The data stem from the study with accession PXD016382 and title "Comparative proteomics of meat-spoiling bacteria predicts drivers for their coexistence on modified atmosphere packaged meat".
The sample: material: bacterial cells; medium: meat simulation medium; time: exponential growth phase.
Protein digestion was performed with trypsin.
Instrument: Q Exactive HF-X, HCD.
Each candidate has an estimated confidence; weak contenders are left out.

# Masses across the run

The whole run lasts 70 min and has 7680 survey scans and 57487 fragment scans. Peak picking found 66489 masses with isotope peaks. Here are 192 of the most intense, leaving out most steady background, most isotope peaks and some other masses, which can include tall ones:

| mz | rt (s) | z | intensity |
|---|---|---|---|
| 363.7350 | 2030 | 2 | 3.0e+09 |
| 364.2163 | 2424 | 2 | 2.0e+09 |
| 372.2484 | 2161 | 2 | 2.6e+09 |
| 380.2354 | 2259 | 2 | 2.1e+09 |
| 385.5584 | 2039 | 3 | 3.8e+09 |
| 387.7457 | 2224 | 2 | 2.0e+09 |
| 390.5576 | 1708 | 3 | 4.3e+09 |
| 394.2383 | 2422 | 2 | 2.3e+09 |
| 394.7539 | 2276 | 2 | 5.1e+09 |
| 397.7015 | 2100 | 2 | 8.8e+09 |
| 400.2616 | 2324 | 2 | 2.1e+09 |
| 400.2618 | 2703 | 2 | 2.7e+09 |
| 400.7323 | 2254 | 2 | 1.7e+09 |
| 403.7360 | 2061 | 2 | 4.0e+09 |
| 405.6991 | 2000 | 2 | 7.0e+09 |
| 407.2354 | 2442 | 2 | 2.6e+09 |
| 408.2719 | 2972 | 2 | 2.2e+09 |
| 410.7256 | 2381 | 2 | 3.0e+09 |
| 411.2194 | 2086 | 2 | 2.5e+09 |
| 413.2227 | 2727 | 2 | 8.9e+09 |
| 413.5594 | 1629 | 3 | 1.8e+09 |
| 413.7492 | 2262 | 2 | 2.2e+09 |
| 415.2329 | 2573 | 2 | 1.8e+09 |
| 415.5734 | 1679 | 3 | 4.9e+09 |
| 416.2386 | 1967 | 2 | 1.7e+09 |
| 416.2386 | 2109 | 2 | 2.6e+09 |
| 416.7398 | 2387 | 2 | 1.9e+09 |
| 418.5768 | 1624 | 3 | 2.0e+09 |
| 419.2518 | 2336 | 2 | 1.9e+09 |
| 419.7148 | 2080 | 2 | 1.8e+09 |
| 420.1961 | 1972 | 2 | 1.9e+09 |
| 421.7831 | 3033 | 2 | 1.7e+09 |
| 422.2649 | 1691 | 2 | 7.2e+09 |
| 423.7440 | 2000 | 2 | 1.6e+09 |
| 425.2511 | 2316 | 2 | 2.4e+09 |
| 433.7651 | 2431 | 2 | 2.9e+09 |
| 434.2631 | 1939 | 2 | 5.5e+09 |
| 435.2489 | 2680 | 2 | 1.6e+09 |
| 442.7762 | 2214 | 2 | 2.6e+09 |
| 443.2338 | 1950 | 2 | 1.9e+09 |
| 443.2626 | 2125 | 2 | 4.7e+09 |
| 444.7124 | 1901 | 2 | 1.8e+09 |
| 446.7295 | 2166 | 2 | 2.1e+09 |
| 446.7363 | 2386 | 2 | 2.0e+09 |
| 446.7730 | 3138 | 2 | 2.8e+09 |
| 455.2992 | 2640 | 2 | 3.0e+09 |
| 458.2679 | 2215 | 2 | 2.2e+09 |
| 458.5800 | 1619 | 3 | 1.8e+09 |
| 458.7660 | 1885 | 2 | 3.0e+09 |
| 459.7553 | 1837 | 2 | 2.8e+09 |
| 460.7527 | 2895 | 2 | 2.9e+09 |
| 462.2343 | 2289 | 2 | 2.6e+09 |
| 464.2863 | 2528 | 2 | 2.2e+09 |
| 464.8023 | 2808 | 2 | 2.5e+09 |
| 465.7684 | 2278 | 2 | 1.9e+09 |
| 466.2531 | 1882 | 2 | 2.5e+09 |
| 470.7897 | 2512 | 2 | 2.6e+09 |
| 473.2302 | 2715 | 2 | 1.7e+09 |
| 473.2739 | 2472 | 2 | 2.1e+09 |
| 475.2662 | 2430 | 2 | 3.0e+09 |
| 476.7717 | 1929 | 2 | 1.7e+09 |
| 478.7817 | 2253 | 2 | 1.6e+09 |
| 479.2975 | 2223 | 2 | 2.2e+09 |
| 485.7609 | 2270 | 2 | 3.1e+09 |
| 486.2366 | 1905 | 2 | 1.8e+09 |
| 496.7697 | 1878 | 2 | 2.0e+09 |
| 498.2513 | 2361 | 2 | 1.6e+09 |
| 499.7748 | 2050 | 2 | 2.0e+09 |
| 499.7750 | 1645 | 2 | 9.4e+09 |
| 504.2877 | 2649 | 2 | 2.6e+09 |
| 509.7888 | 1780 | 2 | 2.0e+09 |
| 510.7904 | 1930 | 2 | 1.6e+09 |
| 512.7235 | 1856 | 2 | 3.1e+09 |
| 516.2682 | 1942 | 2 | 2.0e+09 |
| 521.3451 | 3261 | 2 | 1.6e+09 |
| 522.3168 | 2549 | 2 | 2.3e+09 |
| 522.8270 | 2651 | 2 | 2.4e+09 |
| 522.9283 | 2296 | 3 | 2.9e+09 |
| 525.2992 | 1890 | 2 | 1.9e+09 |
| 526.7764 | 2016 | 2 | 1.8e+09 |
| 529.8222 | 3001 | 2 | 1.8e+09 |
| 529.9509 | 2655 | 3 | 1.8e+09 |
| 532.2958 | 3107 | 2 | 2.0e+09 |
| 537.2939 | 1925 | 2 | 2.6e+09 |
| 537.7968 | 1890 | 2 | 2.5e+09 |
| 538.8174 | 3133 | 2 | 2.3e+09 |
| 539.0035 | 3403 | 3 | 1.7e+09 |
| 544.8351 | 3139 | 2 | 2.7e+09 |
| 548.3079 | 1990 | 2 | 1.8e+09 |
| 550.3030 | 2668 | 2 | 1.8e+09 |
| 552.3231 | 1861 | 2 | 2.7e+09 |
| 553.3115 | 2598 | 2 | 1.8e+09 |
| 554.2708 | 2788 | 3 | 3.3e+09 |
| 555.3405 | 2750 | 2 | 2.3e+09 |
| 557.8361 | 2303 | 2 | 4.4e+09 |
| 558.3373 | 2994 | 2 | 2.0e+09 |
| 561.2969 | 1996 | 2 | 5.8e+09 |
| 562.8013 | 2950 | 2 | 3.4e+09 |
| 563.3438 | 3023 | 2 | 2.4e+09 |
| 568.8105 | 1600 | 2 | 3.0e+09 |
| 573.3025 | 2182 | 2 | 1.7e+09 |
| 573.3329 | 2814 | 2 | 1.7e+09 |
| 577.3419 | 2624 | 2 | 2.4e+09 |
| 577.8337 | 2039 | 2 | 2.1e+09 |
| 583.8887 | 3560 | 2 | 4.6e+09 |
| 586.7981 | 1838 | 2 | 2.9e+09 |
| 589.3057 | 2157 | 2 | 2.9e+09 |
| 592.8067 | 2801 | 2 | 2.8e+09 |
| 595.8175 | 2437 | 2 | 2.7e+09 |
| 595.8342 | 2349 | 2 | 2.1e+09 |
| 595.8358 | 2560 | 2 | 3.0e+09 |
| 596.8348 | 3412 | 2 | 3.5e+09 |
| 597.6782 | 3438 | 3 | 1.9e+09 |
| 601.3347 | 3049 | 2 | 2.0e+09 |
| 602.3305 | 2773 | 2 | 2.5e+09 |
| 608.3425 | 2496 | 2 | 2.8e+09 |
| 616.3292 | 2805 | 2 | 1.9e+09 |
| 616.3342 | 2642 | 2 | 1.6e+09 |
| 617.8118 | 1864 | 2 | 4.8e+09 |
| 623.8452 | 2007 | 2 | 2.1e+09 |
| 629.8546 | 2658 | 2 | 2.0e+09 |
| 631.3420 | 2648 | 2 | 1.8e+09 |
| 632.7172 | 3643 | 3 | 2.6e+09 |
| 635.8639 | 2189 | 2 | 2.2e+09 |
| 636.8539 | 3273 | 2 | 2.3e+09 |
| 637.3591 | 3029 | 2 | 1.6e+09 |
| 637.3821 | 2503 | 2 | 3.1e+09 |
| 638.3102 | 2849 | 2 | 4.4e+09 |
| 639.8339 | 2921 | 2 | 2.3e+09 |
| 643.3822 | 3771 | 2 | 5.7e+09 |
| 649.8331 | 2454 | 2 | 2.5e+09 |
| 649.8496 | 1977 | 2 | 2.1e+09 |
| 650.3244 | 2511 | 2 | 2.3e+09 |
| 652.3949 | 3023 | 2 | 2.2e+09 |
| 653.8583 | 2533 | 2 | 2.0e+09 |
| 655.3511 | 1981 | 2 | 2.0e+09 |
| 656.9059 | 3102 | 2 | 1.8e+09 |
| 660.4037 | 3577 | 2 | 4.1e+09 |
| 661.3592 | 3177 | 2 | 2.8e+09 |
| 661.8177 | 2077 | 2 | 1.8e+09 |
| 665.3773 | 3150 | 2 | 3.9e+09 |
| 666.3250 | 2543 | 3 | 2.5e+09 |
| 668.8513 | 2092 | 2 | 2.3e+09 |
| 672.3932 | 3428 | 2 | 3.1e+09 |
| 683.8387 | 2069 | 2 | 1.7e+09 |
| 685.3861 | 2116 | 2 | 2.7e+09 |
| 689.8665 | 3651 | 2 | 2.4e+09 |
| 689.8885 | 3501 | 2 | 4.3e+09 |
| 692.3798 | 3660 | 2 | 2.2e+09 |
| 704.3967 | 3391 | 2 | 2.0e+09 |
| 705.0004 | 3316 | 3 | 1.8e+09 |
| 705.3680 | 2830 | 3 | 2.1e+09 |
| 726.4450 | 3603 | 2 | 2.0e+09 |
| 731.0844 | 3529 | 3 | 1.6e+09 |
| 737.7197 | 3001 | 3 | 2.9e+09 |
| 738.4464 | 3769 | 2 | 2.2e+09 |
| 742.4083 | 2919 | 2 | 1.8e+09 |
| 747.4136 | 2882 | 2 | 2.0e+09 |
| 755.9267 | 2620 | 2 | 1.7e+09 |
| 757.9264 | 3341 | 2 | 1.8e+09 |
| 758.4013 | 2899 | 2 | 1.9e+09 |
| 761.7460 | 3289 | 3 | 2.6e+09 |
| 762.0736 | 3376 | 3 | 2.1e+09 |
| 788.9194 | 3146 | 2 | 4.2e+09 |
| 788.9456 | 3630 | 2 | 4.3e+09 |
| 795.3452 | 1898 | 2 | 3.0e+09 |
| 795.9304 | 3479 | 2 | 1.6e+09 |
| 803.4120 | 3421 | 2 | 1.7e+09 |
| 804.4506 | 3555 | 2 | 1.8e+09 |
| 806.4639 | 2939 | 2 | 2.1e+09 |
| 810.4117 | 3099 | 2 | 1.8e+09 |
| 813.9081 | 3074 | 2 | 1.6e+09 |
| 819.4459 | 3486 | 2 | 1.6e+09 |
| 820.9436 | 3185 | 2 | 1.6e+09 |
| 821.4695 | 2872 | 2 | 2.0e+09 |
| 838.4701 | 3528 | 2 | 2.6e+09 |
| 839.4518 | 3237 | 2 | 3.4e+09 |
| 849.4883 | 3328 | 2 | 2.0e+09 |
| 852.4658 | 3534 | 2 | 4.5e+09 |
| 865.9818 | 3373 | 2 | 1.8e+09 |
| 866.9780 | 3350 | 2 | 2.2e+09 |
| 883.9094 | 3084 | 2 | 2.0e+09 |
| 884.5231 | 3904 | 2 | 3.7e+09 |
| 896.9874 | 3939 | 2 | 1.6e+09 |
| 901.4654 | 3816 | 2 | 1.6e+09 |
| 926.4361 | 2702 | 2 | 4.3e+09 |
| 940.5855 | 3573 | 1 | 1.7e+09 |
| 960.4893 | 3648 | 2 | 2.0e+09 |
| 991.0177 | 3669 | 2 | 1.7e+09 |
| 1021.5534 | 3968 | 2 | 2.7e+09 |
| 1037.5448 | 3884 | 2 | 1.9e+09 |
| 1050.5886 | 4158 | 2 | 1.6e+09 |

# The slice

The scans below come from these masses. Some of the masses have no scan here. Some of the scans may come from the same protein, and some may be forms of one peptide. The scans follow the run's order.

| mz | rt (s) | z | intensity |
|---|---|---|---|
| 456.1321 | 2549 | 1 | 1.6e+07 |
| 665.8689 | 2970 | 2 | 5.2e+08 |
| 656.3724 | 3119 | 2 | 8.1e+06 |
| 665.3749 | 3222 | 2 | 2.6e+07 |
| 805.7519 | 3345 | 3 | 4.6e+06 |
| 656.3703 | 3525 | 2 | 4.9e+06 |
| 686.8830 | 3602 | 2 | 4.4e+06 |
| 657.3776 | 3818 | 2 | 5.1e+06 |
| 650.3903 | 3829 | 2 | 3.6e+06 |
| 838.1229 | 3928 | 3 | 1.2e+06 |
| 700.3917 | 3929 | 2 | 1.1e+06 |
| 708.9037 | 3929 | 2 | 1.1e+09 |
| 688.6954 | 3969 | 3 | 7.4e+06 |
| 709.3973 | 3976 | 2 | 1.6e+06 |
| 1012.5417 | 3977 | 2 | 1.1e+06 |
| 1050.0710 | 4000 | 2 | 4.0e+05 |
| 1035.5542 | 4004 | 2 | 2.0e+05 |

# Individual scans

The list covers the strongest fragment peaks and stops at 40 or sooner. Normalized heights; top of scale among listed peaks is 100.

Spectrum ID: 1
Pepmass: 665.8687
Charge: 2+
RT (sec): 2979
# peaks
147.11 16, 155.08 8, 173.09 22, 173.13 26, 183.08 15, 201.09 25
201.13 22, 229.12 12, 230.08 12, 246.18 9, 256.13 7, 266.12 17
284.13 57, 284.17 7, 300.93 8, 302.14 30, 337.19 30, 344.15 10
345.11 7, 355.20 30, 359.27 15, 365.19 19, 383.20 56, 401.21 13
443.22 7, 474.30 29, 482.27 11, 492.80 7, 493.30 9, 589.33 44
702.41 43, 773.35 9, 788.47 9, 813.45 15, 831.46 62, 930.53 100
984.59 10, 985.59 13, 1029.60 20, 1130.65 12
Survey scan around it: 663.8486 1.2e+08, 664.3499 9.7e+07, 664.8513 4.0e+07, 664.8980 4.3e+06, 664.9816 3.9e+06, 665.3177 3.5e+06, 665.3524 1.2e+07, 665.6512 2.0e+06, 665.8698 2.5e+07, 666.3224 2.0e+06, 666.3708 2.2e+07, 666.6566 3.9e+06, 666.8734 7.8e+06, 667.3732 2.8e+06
Peptide call: EATVVELN[+0.9840]DLVK (99%)
Fragment matches:
y8	930.53
y7	831.46
b3-H2O	284.13
b4-H2O	383.20
y5	589.33
y6	702.41
b3	302.14
y4	474.30
TV-CO internal	173.13
b2	201.09
TV internal	201.13
a2	173.09
y9	1029.60
y1	147.11
b2-H2O	183.08
y3	359.27
y7-H2O	813.45
b4	401.21
VE internal	229.12
y10	1130.65
b5-H2O	482.27
LN[+0.9840]D internal	344.15
y2	246.18
N[+0.9840]DLV internal	443.22

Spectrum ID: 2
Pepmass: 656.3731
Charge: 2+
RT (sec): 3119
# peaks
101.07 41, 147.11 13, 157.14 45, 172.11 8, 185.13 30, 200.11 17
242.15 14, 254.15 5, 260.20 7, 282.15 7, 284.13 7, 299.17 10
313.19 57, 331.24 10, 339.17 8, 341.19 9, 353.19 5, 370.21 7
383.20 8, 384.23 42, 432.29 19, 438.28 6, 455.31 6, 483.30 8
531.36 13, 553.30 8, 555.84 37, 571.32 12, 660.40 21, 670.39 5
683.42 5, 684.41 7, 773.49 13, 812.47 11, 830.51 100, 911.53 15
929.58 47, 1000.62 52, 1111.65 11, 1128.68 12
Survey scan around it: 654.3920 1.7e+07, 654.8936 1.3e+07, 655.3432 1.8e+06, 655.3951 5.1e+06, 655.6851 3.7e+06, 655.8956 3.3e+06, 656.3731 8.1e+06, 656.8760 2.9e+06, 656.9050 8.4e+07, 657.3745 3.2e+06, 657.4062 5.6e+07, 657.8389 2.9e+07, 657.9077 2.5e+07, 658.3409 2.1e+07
Peptide call: EATVVELND[-18.0106]LVK (35%)
Fragment matches:
y8	911.53
y1	147.11
y7	812.47
y10	1111.65
y5-NH3	553.30
b4-H2O	383.20
b3-H2O	284.13
y4-H2O	438.28
y6	683.42

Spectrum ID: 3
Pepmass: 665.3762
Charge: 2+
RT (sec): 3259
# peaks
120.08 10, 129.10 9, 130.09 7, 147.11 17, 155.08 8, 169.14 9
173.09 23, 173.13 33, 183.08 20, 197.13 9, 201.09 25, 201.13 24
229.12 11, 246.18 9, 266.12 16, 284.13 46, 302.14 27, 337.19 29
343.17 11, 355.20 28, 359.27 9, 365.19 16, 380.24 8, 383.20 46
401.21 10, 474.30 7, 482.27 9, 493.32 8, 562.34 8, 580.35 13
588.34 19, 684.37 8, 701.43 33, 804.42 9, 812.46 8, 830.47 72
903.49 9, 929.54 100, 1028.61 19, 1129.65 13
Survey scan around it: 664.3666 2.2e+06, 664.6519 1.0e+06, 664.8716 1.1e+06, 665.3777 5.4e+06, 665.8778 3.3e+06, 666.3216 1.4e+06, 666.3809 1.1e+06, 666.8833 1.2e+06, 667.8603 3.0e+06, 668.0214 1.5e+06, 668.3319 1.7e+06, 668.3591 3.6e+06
Compared with scan 1, this peptide measures about 0.98 Da lighter. Recurring here: that scan's b2, b3, b4, y1, y2, y3 and y4. Moved by the same mass: scan 1's y5 to 588.34, y6 to 701.43, y7 to 830.47, y8 to 929.54, y9 to 1028.61.
Peptide call: EATVVELNDLVK (99%)
Fragment matches:
y8	929.54
y7	830.47
b3-H2O	284.13
b4-H2O	383.20
y6	701.43
TV-CO internal	173.13
b3	302.14
b2	201.09
TV internal	201.13
a2	173.09
b2-H2O	183.08
y9	1028.61
y5	588.34
y1	147.11
y10	1129.65
VE internal	229.12
LND internal	343.17
b4	401.21
y2	246.18
y1-H2O	129.10
b5-H2O	482.27
y3	359.27
y7-H2O	812.46
y1-NH3	130.09
y4	474.30

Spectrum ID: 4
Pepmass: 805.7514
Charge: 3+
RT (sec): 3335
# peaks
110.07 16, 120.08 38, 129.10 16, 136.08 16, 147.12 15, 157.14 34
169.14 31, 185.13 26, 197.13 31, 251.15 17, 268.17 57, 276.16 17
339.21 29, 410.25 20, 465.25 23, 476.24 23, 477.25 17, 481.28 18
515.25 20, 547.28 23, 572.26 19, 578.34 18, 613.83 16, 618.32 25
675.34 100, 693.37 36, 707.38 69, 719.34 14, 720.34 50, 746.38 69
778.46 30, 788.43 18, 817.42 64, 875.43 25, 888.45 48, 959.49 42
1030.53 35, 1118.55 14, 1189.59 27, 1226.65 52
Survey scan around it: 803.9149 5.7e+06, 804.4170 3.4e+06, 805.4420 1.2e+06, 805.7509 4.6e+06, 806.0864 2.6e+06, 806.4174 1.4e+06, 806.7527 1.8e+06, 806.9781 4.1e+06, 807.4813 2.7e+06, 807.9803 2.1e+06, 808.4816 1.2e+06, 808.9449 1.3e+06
Peptide call: AIEEEFGVTAAAPVAAAAAGAAAEEK (99%)
Fragment matches:
y7	675.34
y8	746.38
y9	817.42
APV internal	268.17
y14	1226.65
y10	888.45
y11	959.49
F immonium	120.08
y12	1030.53
a2	157.14
PV-CO internal	169.14
PV internal	197.13
AAPV internal	339.21
b12	1189.59
b2	185.13
y6	618.32
b8	875.43
y4	476.24
y5	547.28
PVAAA internal	410.25
b5	572.26
PVAAAA internal	481.28
y2	276.16
y14²⁺	613.83
y1-H2O	129.10
y1	147.12
b11	1118.55
b6	719.34

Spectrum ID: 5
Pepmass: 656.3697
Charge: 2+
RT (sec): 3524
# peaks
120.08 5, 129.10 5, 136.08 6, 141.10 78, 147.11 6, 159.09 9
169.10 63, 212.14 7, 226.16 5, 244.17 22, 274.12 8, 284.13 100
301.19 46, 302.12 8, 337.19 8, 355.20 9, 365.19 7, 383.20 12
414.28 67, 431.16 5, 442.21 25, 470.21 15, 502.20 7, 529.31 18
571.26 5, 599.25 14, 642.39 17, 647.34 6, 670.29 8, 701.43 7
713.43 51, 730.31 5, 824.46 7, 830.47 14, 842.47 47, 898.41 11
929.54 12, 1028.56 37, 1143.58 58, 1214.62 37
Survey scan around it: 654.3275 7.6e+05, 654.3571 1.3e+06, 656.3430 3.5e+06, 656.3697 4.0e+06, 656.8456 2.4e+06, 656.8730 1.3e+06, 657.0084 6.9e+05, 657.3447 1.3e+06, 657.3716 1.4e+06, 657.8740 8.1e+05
Peptide call: [-18.0106]-EATVVELNDLVK (30%)
Fragment matches:
b3	284.13
y7	830.47
y8	929.54
b4	383.20
a4	355.20
y6	701.43
b4-H2O	365.19
y1	147.11
y1-H2O	129.10

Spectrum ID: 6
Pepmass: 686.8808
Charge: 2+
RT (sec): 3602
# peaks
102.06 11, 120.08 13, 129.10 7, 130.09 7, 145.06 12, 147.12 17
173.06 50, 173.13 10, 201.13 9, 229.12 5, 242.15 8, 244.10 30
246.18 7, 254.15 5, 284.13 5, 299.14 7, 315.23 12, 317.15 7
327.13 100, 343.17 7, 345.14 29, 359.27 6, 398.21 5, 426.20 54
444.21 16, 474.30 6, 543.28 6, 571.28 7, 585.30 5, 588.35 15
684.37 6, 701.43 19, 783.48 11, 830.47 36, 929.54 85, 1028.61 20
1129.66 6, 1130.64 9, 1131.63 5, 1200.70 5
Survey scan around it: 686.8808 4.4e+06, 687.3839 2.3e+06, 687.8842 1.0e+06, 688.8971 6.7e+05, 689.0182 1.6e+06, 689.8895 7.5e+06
Against scan 3, this peptide measures about 43.01 Da heavier. Recurring here: that scan's y3, y4, y5, y6, y7, y8, y9 and y10. Shifted by that mass: that scan's b2 to 244.10, b3 to 345.14, b4 to 444.21.
Peptide call: [+43.0058]-EATVVELNDLVK (90%)
Fragment matches:
b3-H2O	327.13
y8	929.54
b4-H2O	426.20
b1	173.06
y7	830.47
b2	244.10
b3	345.14
y9	1028.61
y6	701.43
y1	147.12
b4	444.21
y5	588.35
a1	145.06
E immonium	102.06
TV-CO internal	173.13
TV internal	201.13
LND internal	343.17
y1-NH3	130.09
y2	246.18
y1-H2O	129.10
a3	317.15
y3	359.27
y10	1129.66
y4	474.30
b5	543.28
VE internal	229.12
y11	1200.70

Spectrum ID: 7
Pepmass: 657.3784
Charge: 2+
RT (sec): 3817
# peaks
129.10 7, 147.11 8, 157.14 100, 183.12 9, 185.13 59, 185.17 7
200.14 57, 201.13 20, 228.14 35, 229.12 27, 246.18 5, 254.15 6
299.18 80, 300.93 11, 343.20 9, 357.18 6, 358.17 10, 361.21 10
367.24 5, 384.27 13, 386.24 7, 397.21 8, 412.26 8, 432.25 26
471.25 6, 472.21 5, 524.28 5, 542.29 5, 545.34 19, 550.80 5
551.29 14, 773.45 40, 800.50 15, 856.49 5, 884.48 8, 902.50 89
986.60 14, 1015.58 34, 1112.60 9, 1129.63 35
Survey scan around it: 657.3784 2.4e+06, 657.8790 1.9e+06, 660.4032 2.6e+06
Peptide call: ALNIEDIIAS[+27.9949]VK (90%)
Fragment matches:
a2	157.14
y8	902.50
b3	299.18
b2	185.13
LN-CO internal	200.14
y7	773.45
y10	1129.63
LN internal	228.14
y9	1015.58
DI internal	229.12
y4	432.25
DI-CO internal	201.13
y5	545.34
a4	384.27
y3	361.21
IED internal	358.17
y10-NH3	1112.60
y3-H2O	343.20
b4	412.26
y1	147.11
y8-H2O	884.48
y1-H2O	129.10
NIE internal	357.18
IEDI internal	471.25
NIED internal	472.21
b5-NH3	524.28
y2	246.18

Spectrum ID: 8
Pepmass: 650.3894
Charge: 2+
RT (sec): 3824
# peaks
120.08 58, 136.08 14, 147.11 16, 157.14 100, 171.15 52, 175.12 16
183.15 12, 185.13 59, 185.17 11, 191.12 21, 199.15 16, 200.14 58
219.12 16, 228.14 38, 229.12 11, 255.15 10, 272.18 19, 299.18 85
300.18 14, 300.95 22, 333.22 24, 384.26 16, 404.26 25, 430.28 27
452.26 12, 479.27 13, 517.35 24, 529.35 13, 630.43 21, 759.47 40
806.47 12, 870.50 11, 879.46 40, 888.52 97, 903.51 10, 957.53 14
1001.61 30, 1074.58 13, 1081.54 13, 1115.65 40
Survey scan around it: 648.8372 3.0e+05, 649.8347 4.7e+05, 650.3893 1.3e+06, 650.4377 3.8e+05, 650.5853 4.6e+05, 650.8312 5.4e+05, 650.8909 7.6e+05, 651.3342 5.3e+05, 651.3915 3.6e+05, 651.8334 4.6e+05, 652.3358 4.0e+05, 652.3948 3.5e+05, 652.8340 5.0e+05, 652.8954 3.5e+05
Peptide call: no confident match

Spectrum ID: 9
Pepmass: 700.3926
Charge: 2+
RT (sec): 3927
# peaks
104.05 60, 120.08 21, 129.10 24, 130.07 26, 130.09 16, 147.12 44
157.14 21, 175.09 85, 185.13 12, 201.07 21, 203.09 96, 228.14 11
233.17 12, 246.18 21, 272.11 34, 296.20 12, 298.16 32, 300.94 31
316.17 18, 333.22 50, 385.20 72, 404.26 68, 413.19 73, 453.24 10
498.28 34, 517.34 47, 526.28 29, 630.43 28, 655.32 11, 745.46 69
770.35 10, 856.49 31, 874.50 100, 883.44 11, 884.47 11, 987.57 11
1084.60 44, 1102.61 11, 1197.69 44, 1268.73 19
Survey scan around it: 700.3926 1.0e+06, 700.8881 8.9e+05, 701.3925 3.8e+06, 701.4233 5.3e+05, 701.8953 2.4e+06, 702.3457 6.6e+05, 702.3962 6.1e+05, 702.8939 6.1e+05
Peptide call: MALN[-17.0265]IEDIIASVK (75%)
Fragment matches:
y8	874.50
b2	203.09
a2	175.09
b4	413.19
a4	385.20
y7	745.46
y4	404.26
M immonium	104.05
y3	333.22
y5	517.34
y1	147.12
y10	1084.60
y11	1197.69
a5	498.28
b3-H2O	298.16
y8-H2O	856.49
b5	526.28
y6	630.43
y1-H2O	129.10
AL-CO internal	157.14
y2	246.18
y12	1268.73
b3	316.17
y1-NH3	130.09
AL internal	185.13
b6	655.32
b8	883.44
b7	770.35
LN[-17.0265]IE internal	453.24

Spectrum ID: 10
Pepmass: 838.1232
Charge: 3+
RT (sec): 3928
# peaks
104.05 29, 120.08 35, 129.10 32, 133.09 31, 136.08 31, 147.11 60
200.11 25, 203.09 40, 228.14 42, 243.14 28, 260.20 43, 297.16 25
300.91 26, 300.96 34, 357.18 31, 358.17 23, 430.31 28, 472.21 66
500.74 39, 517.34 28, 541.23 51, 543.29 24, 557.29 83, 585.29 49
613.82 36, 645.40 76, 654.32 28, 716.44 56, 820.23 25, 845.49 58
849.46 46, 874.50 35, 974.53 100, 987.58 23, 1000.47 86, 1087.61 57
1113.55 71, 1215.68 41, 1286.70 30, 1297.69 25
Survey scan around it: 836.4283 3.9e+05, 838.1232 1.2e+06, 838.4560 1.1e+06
Peptide call: EAAAKAEAEEILAQLEEAGASAVIK (99%)
Fragment matches:
y10	974.53
b10	1000.47
b11²⁺	557.29
y7	645.40
b11	1113.55
y1	147.11
y9	845.49
y11	1087.61
y8	716.44
y2	260.20
y12	1215.68
b10²⁺	500.74
b12²⁺	613.82
y1-H2O	129.10
y13	1286.70
b7-NH3	654.32
y5	517.34
EI internal	243.14
y4	430.31
b13	1297.69
AQ internal	200.11

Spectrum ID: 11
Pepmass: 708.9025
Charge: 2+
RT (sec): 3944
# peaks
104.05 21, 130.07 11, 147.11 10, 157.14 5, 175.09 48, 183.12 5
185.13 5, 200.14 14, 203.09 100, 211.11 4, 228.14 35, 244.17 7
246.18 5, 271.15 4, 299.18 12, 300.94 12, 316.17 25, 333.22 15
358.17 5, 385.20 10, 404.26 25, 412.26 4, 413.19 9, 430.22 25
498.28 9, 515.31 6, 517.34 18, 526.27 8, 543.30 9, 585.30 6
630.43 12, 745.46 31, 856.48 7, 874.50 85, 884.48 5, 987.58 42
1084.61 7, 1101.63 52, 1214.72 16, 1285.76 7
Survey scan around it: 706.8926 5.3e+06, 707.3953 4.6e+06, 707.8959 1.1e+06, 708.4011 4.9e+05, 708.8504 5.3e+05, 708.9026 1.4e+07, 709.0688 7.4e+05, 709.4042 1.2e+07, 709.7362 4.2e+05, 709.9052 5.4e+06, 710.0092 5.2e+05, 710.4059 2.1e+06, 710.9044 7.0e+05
Peptide call: MALNIEDIIASVK (99%)
Fragment matches:
b2	203.09
y8	874.50
y10	1101.63
a2	175.09
y9	987.58
LN internal	228.14
y7	745.46
b4	430.22
b3	316.17
y4	404.26
M immonium	104.05
y5	517.34
y11	1214.72
y3	333.22
LN-CO internal	200.14
y6	630.43
ALN internal	299.18
y1	147.11
b5	543.30
b4-NH3	413.19
b5-NH3	526.27
y8-H2O	856.48
y10-NH3	1084.61
y12	1285.76
a5	515.31
AL internal	185.13
AL-CO internal	157.14
y2	246.18
IED internal	358.17
ALNI internal	412.26

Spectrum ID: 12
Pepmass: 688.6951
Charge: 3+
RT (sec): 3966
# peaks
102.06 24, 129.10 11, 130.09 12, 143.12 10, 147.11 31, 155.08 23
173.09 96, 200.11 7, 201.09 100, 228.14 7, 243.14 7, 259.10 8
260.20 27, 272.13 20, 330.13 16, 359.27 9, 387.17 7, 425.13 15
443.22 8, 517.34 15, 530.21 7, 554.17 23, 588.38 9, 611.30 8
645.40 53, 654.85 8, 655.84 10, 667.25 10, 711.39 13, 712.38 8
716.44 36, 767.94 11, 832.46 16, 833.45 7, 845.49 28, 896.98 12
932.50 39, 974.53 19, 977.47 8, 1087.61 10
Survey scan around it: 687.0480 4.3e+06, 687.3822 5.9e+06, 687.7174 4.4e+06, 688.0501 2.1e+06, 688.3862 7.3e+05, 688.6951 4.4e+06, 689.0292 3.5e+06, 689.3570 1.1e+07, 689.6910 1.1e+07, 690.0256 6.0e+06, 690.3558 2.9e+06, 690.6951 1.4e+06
Peptide call: unidentified

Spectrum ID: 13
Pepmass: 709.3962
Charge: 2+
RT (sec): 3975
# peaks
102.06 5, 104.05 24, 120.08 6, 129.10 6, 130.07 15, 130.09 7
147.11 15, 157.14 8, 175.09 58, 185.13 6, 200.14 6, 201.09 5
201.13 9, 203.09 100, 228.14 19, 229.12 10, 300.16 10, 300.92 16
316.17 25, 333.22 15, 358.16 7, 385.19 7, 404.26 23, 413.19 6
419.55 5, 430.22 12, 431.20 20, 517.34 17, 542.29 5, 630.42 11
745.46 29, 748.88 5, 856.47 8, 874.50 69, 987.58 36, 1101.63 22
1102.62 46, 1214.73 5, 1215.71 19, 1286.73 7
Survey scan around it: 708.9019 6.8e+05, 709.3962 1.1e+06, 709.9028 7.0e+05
Relative to scan 11, this peptide measures about 0.99 Da heavier. Recurring here: that scan's y1, y3, y4, y5, y6, y7, y8 and y9. Moved by the same mass: that scan's b4 to 431.20, y10 to 1102.62, y12 to 1286.73.
Peptide call: MALN[+0.9840]IEDIIASVK (98%)
Fragment matches:
b2	203.09
y8	874.50
a2	175.09
y10	1102.62
y9	987.58
y7	745.46
b3	316.17
M immonium	104.05
y4	404.26
b4	431.20
y5	517.34
y3	333.22
y1	147.11
y6	630.42
ALN[+0.9840] internal	300.16
LN[+0.9840] internal	229.12
LN[+0.9840]-CO internal	201.13
AL-CO internal	157.14
y12	1286.73
N[+0.9840]IE internal	358.16
y1-NH3	130.09
AL internal	185.13
b4-H2O	413.19
y1-H2O	129.10
E immonium	102.06

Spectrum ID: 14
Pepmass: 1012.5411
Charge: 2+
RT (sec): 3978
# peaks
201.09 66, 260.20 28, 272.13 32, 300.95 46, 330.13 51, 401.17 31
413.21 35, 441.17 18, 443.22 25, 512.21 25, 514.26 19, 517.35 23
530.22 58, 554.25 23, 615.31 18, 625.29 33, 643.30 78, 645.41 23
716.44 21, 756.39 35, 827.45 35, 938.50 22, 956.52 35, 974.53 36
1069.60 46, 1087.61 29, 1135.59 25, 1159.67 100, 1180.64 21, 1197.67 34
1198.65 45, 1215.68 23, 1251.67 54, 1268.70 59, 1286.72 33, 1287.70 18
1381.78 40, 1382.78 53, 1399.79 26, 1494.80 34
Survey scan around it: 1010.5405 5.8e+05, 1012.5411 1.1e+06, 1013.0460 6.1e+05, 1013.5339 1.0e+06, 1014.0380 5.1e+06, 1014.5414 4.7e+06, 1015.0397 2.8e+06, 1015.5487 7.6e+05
Peptide call: AEAEEILAQLE[-18.0106]EAGASAVIK (45%); AEAEEILAQLEE[-18.0106]AGASAVIK (45%)
The fragments leave the site open.
Fragment matches, assuming the first:
b6	643.30
b2	201.09
y13	1268.70
b5	530.22
y13-NH3	1251.67
y14 iso1	1382.78
EAE internal	330.13
y11	1069.60
y14	1381.78
y10	956.52
b7	756.39
y12	1197.67
b6-H2O	625.29
b3	272.13
b4	401.17
y2	260.20
AEEI internal	443.22
b5-H2O	512.21
y5	517.35
y7	645.41
y10-H2O	938.50
y8	716.44
y12-NH3	1180.64
a6	615.31

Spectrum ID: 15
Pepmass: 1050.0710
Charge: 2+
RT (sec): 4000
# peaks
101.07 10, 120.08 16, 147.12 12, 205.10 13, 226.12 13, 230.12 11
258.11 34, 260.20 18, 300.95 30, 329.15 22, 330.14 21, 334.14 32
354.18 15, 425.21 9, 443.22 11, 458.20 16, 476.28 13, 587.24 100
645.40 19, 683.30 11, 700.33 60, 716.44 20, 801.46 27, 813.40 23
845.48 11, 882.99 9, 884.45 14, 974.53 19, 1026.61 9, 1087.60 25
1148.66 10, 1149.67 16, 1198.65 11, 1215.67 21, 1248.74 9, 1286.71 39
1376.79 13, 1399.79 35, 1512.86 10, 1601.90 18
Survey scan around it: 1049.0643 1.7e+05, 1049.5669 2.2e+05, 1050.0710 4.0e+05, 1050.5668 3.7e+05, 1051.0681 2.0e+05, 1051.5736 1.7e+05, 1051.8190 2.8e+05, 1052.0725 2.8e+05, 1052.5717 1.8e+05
Peptide call: [+57.0215]-AEAEEILAQLEEAGASAVIK (40%)
Fragment matches:
b5	587.24
b6	700.33
y13	1286.71
y14	1399.79
b2	258.11
y11	1087.60
b7	813.40
b3	329.15
y12	1215.67
EAE internal	330.14
y8	716.44
y10	974.53
y7	645.40
y2	260.20
b4	458.20
b8	884.45
y1	147.12
a2	230.12
y9	845.48
y12-NH3	1198.65
AEEI internal	443.22
y15	1512.86
a1	101.07

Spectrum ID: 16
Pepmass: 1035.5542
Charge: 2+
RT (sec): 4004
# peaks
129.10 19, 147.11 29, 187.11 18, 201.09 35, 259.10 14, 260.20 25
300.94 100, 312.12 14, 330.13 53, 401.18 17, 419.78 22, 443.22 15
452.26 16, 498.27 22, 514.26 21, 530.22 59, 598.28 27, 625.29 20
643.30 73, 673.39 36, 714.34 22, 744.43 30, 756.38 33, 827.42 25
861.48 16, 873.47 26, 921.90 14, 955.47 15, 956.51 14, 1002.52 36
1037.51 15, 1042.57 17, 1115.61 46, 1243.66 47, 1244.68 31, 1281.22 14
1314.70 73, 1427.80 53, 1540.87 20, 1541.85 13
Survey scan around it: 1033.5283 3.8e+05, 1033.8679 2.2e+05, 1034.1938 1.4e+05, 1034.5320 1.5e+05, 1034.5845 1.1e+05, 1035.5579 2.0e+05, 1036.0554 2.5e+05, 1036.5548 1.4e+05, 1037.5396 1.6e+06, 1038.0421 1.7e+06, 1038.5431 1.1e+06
Peptide call: AEAEEILAQLEEAGAS[+27.9949]AVIK (70%); AEEAEILAQLEEAGAS[+27.9949]AVIK (10%)
These differ by one swap of neighbours.
Fragment matches, assuming the first:
y13	1314.70
b6	643.30
b5	530.22
EAE internal	330.13
y14	1427.80
y12	1243.66
y11	1115.61
y7	673.39
y10	1002.52
b2	201.09
b7	756.38
y8	744.43
y1	147.11
y9	873.47
y2	260.20
b8	827.42
y15	1540.87
b6-H2O	625.29
y1-H2O	129.10
b4	401.18
AEEI internal	443.22
b9	955.47
EE internal	259.10
EAE-H2O internal	312.12

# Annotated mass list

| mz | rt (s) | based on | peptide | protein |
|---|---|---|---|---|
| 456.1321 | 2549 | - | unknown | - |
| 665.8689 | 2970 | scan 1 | EATVVELN[+0.9840]DLVK | rplL |
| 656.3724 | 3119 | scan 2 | EATVVELND[-18.0106]LVK (only a guess) | rplL, if the peptide is right |
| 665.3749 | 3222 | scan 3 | EATVVELNDLVK | rplL |
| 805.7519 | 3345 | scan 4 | AIEEEFGVTAAAPVAAAAAGAAAEEK | rplL |
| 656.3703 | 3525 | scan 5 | [-18.0106]-EATVVELNDLVK (only a guess) | rplL, if the peptide is right |
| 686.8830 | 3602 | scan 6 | [+43.0058]-EATVVELNDLVK | rplL |
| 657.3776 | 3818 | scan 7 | ALNIEDIIAS[+27.9949]VK | rplL |
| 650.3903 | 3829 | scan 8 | unknown | - |
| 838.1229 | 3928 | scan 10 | EAAAKAEAEEILAQLEEAGASAVIK | rplL |
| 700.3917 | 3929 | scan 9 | MALN[-17.0265]IEDIIASVK (uncertain) | rplL, if the peptide is right |
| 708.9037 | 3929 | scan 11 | MALNIEDIIASVK | rplL |
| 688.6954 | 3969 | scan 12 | unknown | - |
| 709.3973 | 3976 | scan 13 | MALN[+0.9840]IEDIIASVK | rplL |
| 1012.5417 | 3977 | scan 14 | AEAEEILAQLE[-18.0106]EAGASAVIK (site uncertain) | rplL |
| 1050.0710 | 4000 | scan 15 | [+57.0215]-AEAEEILAQLEEAGASAVIK (only a guess) | rplL, if the peptide is right |
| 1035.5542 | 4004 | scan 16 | AEAEEILAQLEEAGAS[+27.9949]AVIK (uncertain) | rplL, if the peptide is right |

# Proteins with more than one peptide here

- Scans 1, 3, 4, 6, 7, 10, 11, 13 and 14: 6 peptides of Large ribosomal subunit protein bL12 (rplL, A0A1D2L462). These scans cover residues 1-51 and 96-120 of its 120 residues. Scans 2, 5, 9, 15 and 16 may belong here too.